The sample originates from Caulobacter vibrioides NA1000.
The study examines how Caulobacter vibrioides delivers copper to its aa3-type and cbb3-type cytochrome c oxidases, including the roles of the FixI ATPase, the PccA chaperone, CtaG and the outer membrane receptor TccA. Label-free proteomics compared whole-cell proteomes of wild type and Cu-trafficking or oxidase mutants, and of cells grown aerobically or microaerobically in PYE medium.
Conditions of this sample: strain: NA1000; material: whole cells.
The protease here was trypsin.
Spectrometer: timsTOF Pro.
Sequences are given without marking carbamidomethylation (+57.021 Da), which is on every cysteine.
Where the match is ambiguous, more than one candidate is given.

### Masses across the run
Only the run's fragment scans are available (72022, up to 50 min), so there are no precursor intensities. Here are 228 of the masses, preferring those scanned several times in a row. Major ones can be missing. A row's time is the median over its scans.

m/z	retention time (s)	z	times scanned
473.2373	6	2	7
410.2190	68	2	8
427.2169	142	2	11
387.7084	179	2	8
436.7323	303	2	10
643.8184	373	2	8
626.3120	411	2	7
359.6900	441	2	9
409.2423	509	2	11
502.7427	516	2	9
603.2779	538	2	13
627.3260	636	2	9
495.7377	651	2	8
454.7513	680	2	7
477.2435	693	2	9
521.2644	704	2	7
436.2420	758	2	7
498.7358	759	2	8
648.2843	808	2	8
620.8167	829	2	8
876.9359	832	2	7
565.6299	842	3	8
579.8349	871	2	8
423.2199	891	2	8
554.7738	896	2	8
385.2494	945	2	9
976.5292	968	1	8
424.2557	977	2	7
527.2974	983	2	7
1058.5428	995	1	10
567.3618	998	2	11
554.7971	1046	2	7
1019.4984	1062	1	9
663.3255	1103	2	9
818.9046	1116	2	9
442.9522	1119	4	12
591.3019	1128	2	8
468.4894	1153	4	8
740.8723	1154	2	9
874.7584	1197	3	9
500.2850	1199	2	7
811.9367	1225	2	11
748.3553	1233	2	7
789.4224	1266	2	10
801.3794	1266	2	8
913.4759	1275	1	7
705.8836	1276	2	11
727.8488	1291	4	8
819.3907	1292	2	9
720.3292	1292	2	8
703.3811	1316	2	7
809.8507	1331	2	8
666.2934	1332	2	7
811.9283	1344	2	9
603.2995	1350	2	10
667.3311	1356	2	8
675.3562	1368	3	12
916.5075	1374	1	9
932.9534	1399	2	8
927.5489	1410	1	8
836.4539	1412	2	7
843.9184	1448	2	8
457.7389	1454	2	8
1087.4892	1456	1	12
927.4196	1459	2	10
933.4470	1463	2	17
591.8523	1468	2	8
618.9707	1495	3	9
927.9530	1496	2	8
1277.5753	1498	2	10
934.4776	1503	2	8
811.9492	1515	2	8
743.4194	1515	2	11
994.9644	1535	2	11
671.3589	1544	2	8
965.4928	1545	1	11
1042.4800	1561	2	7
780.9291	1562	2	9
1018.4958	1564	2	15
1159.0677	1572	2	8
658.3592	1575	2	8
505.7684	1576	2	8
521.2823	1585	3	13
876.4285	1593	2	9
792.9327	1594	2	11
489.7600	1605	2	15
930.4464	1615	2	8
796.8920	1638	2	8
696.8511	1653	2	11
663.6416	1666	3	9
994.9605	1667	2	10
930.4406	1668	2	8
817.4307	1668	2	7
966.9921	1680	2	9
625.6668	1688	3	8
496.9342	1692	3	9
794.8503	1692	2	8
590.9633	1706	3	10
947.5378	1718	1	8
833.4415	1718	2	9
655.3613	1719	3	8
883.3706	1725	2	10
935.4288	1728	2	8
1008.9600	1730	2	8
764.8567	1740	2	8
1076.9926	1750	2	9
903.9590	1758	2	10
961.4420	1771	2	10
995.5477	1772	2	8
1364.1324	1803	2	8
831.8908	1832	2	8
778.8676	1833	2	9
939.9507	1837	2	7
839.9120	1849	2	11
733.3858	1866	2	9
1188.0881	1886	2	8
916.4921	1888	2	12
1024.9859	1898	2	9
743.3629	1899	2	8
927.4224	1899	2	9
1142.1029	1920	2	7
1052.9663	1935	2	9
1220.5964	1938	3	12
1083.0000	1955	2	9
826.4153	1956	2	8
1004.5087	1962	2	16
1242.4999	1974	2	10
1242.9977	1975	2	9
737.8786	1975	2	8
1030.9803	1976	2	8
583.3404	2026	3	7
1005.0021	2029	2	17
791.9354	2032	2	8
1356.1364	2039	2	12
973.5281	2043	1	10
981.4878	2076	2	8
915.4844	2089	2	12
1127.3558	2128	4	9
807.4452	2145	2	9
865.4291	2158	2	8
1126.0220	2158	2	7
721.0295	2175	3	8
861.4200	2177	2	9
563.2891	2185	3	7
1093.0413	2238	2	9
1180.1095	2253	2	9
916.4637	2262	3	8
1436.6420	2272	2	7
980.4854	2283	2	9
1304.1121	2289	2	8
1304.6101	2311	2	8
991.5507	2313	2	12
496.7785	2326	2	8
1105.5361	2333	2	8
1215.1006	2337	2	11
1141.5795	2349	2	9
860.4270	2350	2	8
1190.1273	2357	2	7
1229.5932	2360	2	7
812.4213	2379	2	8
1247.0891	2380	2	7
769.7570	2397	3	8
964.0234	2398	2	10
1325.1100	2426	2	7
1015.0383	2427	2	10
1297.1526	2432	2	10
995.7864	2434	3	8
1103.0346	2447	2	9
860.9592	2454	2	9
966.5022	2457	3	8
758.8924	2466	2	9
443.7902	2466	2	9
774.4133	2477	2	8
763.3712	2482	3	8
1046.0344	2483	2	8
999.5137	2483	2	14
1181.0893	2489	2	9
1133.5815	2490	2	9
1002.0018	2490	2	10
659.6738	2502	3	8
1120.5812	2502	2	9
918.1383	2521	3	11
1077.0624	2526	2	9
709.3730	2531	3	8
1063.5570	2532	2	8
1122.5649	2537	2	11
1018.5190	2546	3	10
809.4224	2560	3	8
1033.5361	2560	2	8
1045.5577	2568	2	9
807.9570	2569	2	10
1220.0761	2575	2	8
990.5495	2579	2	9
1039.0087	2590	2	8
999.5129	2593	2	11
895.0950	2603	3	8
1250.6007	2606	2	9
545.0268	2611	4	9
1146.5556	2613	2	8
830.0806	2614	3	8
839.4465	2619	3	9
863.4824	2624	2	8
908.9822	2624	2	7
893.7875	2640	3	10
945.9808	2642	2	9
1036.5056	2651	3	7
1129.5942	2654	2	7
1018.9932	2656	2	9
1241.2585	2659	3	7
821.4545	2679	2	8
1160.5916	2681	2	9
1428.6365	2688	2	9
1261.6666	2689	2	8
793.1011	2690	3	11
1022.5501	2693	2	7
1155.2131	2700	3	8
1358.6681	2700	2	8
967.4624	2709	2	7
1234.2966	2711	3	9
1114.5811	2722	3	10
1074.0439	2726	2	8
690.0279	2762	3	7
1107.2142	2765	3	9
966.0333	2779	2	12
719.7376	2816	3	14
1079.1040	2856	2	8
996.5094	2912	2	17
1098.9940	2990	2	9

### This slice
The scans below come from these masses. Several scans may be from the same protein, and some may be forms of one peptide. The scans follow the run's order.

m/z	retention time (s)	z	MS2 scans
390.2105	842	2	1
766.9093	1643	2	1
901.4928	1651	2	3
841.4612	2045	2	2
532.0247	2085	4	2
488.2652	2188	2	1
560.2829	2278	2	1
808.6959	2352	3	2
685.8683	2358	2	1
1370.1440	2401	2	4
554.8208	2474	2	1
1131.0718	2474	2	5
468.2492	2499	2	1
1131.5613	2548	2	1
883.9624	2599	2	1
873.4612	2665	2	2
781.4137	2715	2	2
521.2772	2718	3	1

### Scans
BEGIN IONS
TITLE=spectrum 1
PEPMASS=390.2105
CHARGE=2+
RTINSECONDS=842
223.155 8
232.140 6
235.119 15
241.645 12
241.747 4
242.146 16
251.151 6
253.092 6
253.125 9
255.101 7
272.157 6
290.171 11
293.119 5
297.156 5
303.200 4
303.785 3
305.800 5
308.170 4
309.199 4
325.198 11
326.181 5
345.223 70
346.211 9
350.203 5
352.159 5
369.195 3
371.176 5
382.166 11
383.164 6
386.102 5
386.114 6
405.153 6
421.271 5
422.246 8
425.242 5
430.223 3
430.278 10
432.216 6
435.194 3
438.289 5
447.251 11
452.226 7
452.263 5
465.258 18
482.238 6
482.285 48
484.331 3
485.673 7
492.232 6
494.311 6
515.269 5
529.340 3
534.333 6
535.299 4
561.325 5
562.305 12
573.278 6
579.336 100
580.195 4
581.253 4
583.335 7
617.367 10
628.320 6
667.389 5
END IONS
Top hit: AEPHLGR (0.90)
Source protein: Exported protein (CCNA_01521, A0A0H3C6U0)
Peak labels:
internal HL-28 223.155
y2 232.140
internal PH 235.119
y4(2+) 241.645
internal HL 251.151
y5(2+) 290.171
internal HLG 308.170
y3 345.223
b4 435.194
y4-17 465.258
y4 482.285
y5-17 562.305
y5 579.336

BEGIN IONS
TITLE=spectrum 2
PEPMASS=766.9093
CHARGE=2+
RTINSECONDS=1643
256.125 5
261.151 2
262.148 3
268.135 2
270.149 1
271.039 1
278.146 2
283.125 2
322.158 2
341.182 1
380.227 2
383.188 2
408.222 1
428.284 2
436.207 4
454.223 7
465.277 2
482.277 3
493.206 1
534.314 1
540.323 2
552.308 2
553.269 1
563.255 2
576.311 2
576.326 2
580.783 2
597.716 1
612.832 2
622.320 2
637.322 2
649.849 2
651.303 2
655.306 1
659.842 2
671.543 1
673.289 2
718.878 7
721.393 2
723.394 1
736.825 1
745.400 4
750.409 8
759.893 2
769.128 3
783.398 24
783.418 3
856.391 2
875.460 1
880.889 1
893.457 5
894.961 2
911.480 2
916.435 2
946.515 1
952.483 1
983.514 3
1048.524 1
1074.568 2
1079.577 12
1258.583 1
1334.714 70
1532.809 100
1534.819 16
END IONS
Top hit: PTPSAPAKPPEAQGGK (0.50); or another sequence or form (0.50)
Source protein: Exported protein (CCNA_01521, A0A0H3C6U0), if the peptide is right
Peak labels:
internal PSA 256.125
y3 261.151
b3-18 278.146
b4 383.188
b5 454.223
internal PSAPAK 552.308
b7 622.320
b8 750.409
y8 783.398
y9 911.480
y11 1079.577
y14 1334.714

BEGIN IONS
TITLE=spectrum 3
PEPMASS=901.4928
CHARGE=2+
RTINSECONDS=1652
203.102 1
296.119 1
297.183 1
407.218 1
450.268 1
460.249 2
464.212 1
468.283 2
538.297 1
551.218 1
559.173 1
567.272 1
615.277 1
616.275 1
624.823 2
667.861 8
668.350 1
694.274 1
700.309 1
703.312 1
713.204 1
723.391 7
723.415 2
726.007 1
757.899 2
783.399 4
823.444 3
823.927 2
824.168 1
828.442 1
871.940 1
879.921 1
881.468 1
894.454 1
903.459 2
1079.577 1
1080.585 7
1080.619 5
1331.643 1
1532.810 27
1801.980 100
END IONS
Top hit: GVIPTPSAPAKPPEAQGGK (0.90)
Source protein: Exported protein (CCNA_01521, A0A0H3C6U0)
Peak labels:
b5-18 450.268
y5 460.249
b5 468.283
y14(2+) 667.861
b8 723.415
y16-18(2+) 757.899
y8 783.399
y17(2+) 823.444
b18(2+) 828.442
y9-17 894.454
y11 1079.577
y16 1532.810
prec 1801.980

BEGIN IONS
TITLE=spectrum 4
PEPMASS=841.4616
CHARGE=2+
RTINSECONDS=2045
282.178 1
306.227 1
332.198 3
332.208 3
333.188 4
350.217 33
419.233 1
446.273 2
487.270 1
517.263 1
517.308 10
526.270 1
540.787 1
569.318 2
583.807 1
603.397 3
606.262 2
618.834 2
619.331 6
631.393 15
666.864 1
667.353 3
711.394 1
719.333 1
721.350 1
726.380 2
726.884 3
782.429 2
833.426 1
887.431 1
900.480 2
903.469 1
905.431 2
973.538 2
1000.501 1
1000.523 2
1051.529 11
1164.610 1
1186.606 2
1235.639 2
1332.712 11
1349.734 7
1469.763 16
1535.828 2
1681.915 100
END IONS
Top hit: VLHPALPGDAGHAIWK (0.99)
Source protein: Cystathionine beta-lyase (CCNA_01491, A0A0H3C825)
Peak labels:
internal PAL 282.178
b3-18 332.208
y2 333.188
b3 350.217
y3 446.273
y10-18(2+) 517.263
y4 517.308
y10(2+) 526.270
a6 603.397
b13(2+) 618.834
b6 631.393
y13(2+) 666.864
y6 711.394
y14-18(2+) 726.380
y14-17(2+) 726.884
y7 782.429
b9 900.480
y10 1051.529
y11 1164.610
y12 1235.639
y13 1332.712
b14 1349.734
y14 1469.763
b15 1535.828
prec 1681.915

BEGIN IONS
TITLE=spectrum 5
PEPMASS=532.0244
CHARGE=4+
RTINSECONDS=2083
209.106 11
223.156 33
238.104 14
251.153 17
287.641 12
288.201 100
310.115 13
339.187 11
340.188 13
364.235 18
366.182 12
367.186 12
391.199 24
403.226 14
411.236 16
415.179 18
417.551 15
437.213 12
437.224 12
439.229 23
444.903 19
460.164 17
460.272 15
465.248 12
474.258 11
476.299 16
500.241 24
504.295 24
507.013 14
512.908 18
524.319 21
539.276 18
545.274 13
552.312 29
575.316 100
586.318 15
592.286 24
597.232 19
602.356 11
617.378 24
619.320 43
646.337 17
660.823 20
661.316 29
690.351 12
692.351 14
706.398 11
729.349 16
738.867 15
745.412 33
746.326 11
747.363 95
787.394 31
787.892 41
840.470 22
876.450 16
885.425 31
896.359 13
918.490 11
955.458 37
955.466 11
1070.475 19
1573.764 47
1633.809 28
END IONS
Top hit: TSIHLPGVHIDAHGDTADIR (0.99)
Source protein: Exported protein (CCNA_01521, A0A0H3C6U0)
Peak labels:
y2 288.201
internal HGD 310.115
internal IHL 364.235
y3 403.226
a4 411.236
internal HIDA 437.213
b4 439.229
internal VHID 465.248
y4 474.258
internal PGVHI 504.295
a5 524.319
b5 552.312
y5 575.316
y11(2+) 592.286
internal PGVHID 619.320
y18(3+) 646.337
y12(2+) 660.823
y6 690.351
b7 706.398
y7-18 729.349
y14(2+) 738.867
y7 747.363
y15(2+) 787.394
y15(2+) 13C 787.892
y9 955.458
y10 1070.475
y15 1573.764
b16-18 1633.809

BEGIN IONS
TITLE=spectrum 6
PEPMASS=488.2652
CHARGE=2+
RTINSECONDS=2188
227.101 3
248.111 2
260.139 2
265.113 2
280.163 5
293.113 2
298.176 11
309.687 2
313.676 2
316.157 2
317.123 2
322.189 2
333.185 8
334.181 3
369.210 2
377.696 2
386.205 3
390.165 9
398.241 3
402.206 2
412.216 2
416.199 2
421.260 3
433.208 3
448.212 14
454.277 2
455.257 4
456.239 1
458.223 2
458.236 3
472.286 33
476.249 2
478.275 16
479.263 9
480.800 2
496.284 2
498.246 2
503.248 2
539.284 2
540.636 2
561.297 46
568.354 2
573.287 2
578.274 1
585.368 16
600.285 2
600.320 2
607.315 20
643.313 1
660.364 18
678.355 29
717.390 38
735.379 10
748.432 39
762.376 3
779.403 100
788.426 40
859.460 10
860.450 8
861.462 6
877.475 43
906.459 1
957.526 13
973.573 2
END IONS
Top hit: PVTAEGVFR (0.99)
Source protein: Glutamate dehydrogenase/leucine dehydrogenase (CCNA_02164, A0A0H3CBC2)
Peak labels:
b3-18 280.163
b3 298.176
y2 322.189
b4 369.210
y3 421.260
internal EGVF 433.208
y4 478.275
prec-18(2+) 479.263
y5 607.315
y6 678.355
y7-17 762.376
y7 779.403
y8-18 860.450
y8-17 861.462

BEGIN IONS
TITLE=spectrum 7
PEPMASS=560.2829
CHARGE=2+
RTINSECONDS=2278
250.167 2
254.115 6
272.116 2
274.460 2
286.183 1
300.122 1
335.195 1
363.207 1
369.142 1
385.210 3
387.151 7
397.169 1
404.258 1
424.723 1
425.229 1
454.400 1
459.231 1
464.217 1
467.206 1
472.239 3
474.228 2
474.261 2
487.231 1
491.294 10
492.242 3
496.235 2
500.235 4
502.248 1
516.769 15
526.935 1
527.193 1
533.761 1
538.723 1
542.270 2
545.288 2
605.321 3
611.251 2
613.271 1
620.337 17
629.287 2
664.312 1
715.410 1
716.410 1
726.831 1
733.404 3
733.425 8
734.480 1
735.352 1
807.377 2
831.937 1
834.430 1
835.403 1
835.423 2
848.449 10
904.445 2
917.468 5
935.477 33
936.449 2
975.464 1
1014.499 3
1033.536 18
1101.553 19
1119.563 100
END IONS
Top hit: SPSDLESTRK (0.99)
Source protein: Glutamate dehydrogenase/leucine dehydrogenase (CCNA_02164, A0A0H3CBC2)
Peak labels:
b3-18 254.115
y2-17 286.183
b4-18 369.142
b4 387.151
y3 404.258
y7(2+) 424.723
y7(2+) 13C 425.229
y8-18(2+) 459.231
a5 472.239
internal ESTR 474.228
y4-17 474.261
b9(2+) 487.231
y4 491.294
b5 500.235
y9(2+) 516.769
y5 620.337
b6 629.287
y6-18 715.410
y6 733.425
y7 848.449
y8-18 917.468
y8 935.477
prec 1119.563

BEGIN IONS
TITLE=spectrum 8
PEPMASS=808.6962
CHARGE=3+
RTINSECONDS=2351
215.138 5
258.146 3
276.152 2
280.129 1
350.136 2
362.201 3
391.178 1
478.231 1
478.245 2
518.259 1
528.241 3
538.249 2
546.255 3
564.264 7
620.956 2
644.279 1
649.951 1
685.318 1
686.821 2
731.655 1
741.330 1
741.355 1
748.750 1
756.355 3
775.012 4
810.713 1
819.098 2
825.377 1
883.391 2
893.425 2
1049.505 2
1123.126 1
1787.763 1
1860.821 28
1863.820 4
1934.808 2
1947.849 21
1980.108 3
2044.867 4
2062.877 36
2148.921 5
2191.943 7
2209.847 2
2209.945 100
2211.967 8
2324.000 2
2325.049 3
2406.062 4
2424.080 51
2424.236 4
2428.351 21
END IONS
Top hit: TLFDSPDFEGHEGVHAFFDEK (0.99)
Source protein: Glutamate dehydrogenase/leucine dehydrogenase (CCNA_02164, A0A0H3CBC2)
Peak labels:
b2 215.138
y2-18 258.146
y2 276.152
internal FDS 350.136
b3 362.201
y3 391.178
y4 538.249
b5-18 546.255
b5 564.264
y5 685.318
y12(2+) 686.821
y6 756.355
y20(3+) 775.012
y7 893.425
y9 1049.505
y16 1860.821
y17 1947.849
y18-18 2044.867
y18 2062.877
b19 2148.921
y19-18 2191.943
y19 2209.945
prec 2424.080

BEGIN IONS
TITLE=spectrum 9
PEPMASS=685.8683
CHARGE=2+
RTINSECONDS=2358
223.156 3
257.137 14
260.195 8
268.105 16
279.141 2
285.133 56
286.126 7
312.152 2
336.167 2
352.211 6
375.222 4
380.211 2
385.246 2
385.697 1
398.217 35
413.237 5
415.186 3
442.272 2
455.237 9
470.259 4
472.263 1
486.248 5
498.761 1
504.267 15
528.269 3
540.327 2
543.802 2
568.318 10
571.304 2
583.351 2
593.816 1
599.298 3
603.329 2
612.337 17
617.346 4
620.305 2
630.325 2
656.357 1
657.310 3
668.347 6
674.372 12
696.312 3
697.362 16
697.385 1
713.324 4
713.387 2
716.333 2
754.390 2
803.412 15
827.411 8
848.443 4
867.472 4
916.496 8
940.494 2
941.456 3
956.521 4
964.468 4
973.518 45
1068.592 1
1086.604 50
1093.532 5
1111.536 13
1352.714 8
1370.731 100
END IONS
Top hit: FHIGLEGIEDLK (0.99)
Source protein: Cystathionine beta-lyase (CCNA_01491, A0A0H3C825)
Peak labels:
a2 257.137
y2 260.195
b2 285.133
y3 375.222
b3-18 380.211
b3 398.217
internal IGLE 413.237
b4 455.237
y4-18 486.248
b9(2+) 498.761
y4 504.267
a5 540.327
y10(2+) 543.802
b5 568.318
y11-18(2+) 603.329
y11(2+) 612.337
y5 617.346
y6-18 656.357
y6 674.372
b6 697.362
b7 754.390
y7 803.412
b8 867.472
y8 916.496
y9 973.518
y10-18 1068.592
y10 1086.604
b10-18 1093.532
b10 1111.536
prec 1370.731

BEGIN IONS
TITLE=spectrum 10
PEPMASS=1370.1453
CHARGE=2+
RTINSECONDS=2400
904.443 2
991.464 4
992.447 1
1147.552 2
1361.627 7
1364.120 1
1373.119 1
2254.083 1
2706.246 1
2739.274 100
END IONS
Top hit: AVDSLGGQYWTAEDVGVSPSDLESTR (0.60); or another sequence or form (0.40)
Source protein: Glutamate dehydrogenase/leucine dehydrogenase (CCNA_02164, A0A0H3CBC2), if the peptide is right
Peak labels:
y8 904.443
y9 991.464
y11 1147.552
prec-17(2+) 1361.627
prec 2739.274

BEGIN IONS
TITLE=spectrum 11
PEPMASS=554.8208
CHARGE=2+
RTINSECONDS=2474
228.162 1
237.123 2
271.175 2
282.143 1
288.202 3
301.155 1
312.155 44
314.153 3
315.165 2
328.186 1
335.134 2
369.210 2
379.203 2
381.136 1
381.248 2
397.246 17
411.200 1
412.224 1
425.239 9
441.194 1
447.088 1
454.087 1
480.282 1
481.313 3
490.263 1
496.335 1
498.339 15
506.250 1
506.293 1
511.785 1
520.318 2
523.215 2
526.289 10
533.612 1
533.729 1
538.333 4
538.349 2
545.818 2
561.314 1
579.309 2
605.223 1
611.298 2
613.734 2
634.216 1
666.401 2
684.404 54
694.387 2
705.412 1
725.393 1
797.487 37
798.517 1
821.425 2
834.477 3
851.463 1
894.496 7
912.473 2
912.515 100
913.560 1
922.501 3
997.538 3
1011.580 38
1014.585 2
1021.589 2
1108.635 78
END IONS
Top hit: PVDLEGPLLR (0.99)
Source protein: Cystathionine beta-lyase (CCNA_01491, A0A0H3C825)
Peak labels:
y2-17 271.175
y2 288.202
b3 312.155
internal VDL 328.186
internal GPLL 381.248
a4 397.246
b4 425.239
y4-17 481.313
y4 498.339
y9(2+) 506.293
y5-17 538.333
prec-18(2+) 545.818
b6 611.298
y6-18 666.401
y6 684.404
y7 797.487
y8-18 894.496
y8 912.515
y9 1011.580
prec 1108.635

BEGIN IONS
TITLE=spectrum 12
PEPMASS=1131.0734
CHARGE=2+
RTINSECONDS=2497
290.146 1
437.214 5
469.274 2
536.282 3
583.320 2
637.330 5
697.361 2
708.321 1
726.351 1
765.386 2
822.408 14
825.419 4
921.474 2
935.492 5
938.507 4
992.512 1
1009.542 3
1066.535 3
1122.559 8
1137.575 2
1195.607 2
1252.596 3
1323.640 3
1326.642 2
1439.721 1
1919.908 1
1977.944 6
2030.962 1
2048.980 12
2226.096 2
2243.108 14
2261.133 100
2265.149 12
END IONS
Top hit: VIAGGANNQLADAMIGQTVFDR (0.99)
Source protein: Glutamate dehydrogenase/leucine dehydrogenase (CCNA_02164, A0A0H3CBC2)
Peak labels:
y2 290.146
y3 437.214
b6 469.274
y4 536.282
b7 583.320
y5 637.330
b8 697.361
y6 765.386
y7 822.408
b9 825.419
b10-17 921.474
y8 935.492
b10 938.507
b11-17 992.512
b11 1009.542
y9 1066.535
prec-17(2+) 1122.559
y10 1137.575
b13 1195.607
y11 1252.596
y12 1323.640
b14 1326.642
b15 1439.721
y19 1977.944
y20-18 2030.962
y20 2048.980
prec 2261.133

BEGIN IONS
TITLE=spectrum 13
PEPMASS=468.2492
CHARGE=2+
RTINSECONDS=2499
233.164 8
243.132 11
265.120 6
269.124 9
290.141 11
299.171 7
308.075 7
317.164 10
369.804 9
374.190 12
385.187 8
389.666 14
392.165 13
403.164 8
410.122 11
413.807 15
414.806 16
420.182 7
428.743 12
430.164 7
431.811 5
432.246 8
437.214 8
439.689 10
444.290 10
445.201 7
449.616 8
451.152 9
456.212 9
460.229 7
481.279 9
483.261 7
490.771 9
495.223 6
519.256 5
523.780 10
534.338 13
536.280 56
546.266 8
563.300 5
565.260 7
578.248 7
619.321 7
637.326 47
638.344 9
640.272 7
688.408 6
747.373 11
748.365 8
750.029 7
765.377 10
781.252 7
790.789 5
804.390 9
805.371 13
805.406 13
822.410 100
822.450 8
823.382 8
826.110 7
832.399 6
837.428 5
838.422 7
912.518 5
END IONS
Against scan 12, this peptide measures about 1325.65 Da lighter. Shared peaks include that scan's y2, y3, y4, y5, y6 and y7.
Top hit: IGQTVFDR (0.99)
Source protein: Glutamate dehydrogenase/leucine dehydrogenase (CCNA_02164, A0A0H3CBC2)
Peak labels:
y2 290.141
b3 299.171
y6-18(2+) 374.190
y3-17 420.182
y3 437.214
b5-18 481.279
y4-17 519.256
y4 536.280
y5-18 619.321
y5 637.326
y6-18 747.373
y6-17 748.365
y6 765.377
y7-18 804.390
y7-17 805.371
y7 822.410

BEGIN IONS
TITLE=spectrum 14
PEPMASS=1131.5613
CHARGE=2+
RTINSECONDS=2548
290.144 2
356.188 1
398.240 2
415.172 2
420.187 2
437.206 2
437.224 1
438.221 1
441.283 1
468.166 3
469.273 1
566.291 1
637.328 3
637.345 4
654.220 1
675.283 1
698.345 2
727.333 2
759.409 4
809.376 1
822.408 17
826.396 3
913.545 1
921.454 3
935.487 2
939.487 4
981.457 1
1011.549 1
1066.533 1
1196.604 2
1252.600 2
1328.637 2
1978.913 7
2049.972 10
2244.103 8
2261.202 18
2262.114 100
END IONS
Against scan 12, this peptide measures about 0.98 Da heavier. The peaks in common include scan 12's b6, y2, y3, y5, y7, y8, y9 and y11. Moved by the same mass: scan 12's b8 to 698.345, b9 to 826.396, b10 to 939.487, b13 to 1196.604, y19 to 1978.913.
Top hit: VIAGGAN(deam)NQLADAMIGQTVFDR (0.65); or VIAGGANN(deam)QLADAMIGQTVFDR (0.35)
The site of the modification is ambiguous.
Source protein: Glutamate dehydrogenase/leucine dehydrogenase (CCNA_02164, A0A0H3CBC2)
Peak labels, taking the likeliest candidate:
y2 290.144
b5 398.240
y3-17 420.187
y3 437.206
a6 441.283
b6 469.273
b7-18 566.291
y5 637.328
b8 698.345
b9-17 809.376
y7 822.408
b9 826.396
y8 935.487
b10 939.487
y19-17(2+) 981.457
y9 1066.533
b13 1196.604
y11 1252.600
y19 1978.913
y20 2049.972
prec 2262.114

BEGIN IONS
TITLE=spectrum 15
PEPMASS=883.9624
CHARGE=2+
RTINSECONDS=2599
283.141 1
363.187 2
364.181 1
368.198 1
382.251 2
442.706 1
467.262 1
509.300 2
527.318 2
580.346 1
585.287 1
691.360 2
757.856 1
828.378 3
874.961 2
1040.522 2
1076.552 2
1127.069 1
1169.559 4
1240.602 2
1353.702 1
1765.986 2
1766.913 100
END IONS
Top hit: LAQTLAEVIDQSISEK, carrying a sodium ion in place of a proton (+21.982 Da) at an undetermined site (0.40); or another sequence or form (0.60)
Source protein: Glutamate dehydrogenase/leucine dehydrogenase (CCNA_02164, A0A0H3CBC2), if the peptide is right
Peak labels:
y3 363.187
b5-18 509.300
b5 527.318
b6-18 580.346
y10(2+) 585.287
y6 691.360
y7 828.378
prec-18(2+) 874.961
y9 1040.522
b10 1076.552
y10 1169.559
y11 1240.602
y12 1353.702
prec 1766.913

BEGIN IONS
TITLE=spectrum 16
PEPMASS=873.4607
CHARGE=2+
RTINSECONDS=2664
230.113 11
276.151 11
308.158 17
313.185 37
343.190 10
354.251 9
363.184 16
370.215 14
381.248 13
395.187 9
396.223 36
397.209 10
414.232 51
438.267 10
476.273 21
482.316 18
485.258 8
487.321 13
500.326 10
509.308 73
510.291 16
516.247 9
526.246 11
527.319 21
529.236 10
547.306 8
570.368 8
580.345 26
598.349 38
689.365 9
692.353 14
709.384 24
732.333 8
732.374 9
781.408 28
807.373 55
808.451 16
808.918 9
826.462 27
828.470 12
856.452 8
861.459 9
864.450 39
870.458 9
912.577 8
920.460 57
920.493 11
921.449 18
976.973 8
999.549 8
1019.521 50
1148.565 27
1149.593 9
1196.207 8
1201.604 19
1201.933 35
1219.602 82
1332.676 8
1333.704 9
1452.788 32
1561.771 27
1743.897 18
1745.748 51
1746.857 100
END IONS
Top hit: LAQTLAEVIDQ(deam)SISEK (0.95)
Source protein: Glutamate dehydrogenase/leucine dehydrogenase (CCNA_02164, A0A0H3CBC2)
Peak labels:
internal QT 230.113
y2 276.151
b3 313.185
y3 363.184
b4-18 396.223
b4-17 397.209
b4 414.232
y4 476.273
b5-18 509.308
b5-17 510.291
b5 527.319
b6-18 580.345
b6 598.349
y6 692.353
b7-18 709.384
y14(2+) 781.408
y7 807.373
b8-18 808.451
b8 826.462
prec-18(2+) 864.450
y8 920.460
y9 1019.521
y10 1148.565
y11-18 1201.604
y11 1219.602
y12 1332.676
y14 1561.771

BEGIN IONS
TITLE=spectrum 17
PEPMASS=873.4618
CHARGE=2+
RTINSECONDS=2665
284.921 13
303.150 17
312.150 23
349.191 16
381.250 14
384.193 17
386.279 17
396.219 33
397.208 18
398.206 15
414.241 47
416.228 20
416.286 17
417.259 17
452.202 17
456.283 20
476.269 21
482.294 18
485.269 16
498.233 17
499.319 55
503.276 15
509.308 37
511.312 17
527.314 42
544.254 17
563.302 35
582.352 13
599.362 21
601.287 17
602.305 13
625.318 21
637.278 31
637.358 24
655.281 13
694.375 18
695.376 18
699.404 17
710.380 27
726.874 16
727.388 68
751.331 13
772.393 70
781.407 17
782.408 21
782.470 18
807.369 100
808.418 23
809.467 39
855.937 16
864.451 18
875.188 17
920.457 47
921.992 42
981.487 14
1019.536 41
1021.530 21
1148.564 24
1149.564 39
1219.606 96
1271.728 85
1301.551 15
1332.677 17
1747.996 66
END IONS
The same precursor as scan 16 and at about the same time. The peaks in common include scan 16's y4, y7, y8, y9, y10, y11, y12 and y14(2+).
Top hit: LAQTLAEVIDQ(deam)SISEK (0.98)
Source protein: Glutamate dehydrogenase/leucine dehydrogenase (CCNA_02164, A0A0H3CBC2)
Peak labels:
b4-18 396.219
b4-17 397.208
b4 414.241
y4 476.269
a5 499.319
b5-18 509.308
b5 527.314
y5 563.302
a7 699.404
b7-17 710.380
b7 727.388
y14-18(2+) 772.393
y14(2+) 781.407
y7 807.369
y15-17(2+) 808.418
prec-18(2+) 864.451
y8 920.457
y9 1019.536
y10 1148.564
y11 1219.606
y12 1332.677

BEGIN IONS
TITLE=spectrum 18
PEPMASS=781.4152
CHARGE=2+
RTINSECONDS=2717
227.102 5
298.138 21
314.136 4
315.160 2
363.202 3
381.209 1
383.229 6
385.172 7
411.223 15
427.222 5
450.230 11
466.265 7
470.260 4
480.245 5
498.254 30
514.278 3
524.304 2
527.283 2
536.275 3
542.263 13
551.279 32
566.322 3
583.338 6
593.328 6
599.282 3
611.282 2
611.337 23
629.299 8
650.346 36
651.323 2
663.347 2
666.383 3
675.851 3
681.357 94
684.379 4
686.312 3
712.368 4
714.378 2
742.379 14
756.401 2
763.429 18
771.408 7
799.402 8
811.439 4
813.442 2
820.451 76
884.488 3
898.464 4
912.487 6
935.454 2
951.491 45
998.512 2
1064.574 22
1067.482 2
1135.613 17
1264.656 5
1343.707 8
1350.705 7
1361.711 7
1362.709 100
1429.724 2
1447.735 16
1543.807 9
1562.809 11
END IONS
Top hit: LSPEALMGLVTSSTR (0.99)
Source protein: Cystathionine beta-lyase (CCNA_01491, A0A0H3C825)
Peak labels:
internal PE 227.102
internal PEA 298.138
internal SPE 314.136
y3 363.202
internal SPEA 385.172
internal PEAL 411.223
b4 427.222
y4 450.230
a5 470.260
b5-18 480.245
b5 498.254
internal PEALM 542.263
y5 551.279
b6-18 593.328
internal PEALMG 599.282
b6 611.337
y6 650.346
y13(2+) 681.357
b7 742.379
y7 763.429
a8 771.408
b8 799.402
y8 820.451
a9 884.488
b9 912.487
y9 951.491
y10 1064.574
y11 1135.613
y12 1264.656
y13-18 1343.707
y13 1361.711

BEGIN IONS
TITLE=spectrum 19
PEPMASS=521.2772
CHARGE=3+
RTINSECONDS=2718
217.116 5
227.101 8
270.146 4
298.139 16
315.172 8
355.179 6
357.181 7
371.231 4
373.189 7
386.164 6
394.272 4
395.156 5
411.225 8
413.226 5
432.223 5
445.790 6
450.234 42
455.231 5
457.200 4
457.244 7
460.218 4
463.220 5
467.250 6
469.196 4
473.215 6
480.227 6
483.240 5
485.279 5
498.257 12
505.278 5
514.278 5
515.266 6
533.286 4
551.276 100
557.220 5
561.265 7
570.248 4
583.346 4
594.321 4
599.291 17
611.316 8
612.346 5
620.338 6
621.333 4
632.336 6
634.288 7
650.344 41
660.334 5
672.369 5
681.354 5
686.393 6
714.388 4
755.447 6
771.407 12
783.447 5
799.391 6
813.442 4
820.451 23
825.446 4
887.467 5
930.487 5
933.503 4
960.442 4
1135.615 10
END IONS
The same neutral mass as scan 18, in a different charge state and at about the same time. Shared peaks include scan 18's b5, b8, y4, y5, y6, y8, y11 and y13(2+).
Top hit: LSPEALMGLVTSSTR (0.99)
Source protein: Cystathionine beta-lyase (CCNA_01491, A0A0H3C825)
Peak labels:
internal PE 227.101
internal PEA 298.139
internal GLVT 371.231
internal ALMG 373.189
internal PEAL 411.225
y4-18 432.223
y4 450.234
y9-18(2+) 467.250
b5 498.257
y5 551.276
y6-18 632.336
y6 650.344
y13(2+) 681.354
a8 771.407
b8 799.391
y8 820.451
y11 1135.615

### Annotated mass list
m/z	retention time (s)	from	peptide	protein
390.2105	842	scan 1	AEPHLGR	Exported protein (A0A0H3C6U0)
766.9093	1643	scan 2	PTPSAPAKPPEAQGGK (uncertain)	Exported protein (A0A0H3C6U0), if the peptide is right
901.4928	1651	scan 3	GVIPTPSAPAKPPEAQGGK	Exported protein (A0A0H3C6U0)
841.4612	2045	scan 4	VLHPALPGDAGHAIWK	Cystathionine beta-lyase (A0A0H3C825)
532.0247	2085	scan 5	TSIHLPGVHIDAHGDTADIR	Exported protein (A0A0H3C6U0)
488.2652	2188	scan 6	PVTAEGVFR	Glutamate dehydrogenase/leucine dehydrogenase (A0A0H3CBC2)
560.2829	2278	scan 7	SPSDLESTRK	Glutamate dehydrogenase/leucine dehydrogenase (A0A0H3CBC2)
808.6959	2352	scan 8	TLFDSPDFEGHEGVHAFFDEK	Glutamate dehydrogenase/leucine dehydrogenase (A0A0H3CBC2)
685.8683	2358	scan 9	FHIGLEGIEDLK	Cystathionine beta-lyase (A0A0H3C825)
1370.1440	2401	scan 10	AVDSLGGQYWTAEDVGVSPSDLESTR (uncertain)	Glutamate dehydrogenase/leucine dehydrogenase (A0A0H3CBC2), if the peptide is right
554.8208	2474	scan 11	PVDLEGPLLR	Cystathionine beta-lyase (A0A0H3C825)
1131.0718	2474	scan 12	VIAGGANNQLADAMIGQTVFDR	Glutamate dehydrogenase/leucine dehydrogenase (A0A0H3CBC2)
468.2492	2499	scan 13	IGQTVFDR	Glutamate dehydrogenase/leucine dehydrogenase (A0A0H3CBC2)
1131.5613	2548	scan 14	VIAGGAN(deam)NQLADAMIGQTVFDR (site uncertain)	Glutamate dehydrogenase/leucine dehydrogenase (A0A0H3CBC2)
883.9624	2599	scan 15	LAQTLAEVIDQSISEK plus a sodium ion in place of a proton (+21.982 Da), site not determined (only a guess)	Glutamate dehydrogenase/leucine dehydrogenase (A0A0H3CBC2), if the peptide is right
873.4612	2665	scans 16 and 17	LAQTLAEVIDQ(deam)SISEK	Glutamate dehydrogenase/leucine dehydrogenase (A0A0H3CBC2)
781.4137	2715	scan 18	LSPEALMGLVTSSTR	Cystathionine beta-lyase (A0A0H3C825)
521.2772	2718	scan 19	LSPEALMGLVTSSTR	Cystathionine beta-lyase (A0A0H3C825)

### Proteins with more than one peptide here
- Scans 1, 3 and 5: 3 peptides of Exported protein (CCNA_01521, A0A0H3C6U0). These scans cover residues 33-39, 103-121 and 127-146 of its 271 residues. Scan 2 may belong here too.
- Scans 4, 9, 11, 18 and 19: 4 peptides of Cystathionine beta-lyase (CCNA_01491, A0A0H3C825). These scans cover residues 127-141, 277-292 and 350-371 of its 386 residues.
- Scans 6, 7, 8, 12, 13, 14, 16 and 17: 6 peptides of Glutamate dehydrogenase/leucine dehydrogenase (CCNA_02164, A0A0H3CBC2). These scans cover residues 2-22, 119-128, 148-156, 254-275 and 318-333 of its 353 residues. Scans 10 and 15 may belong here too.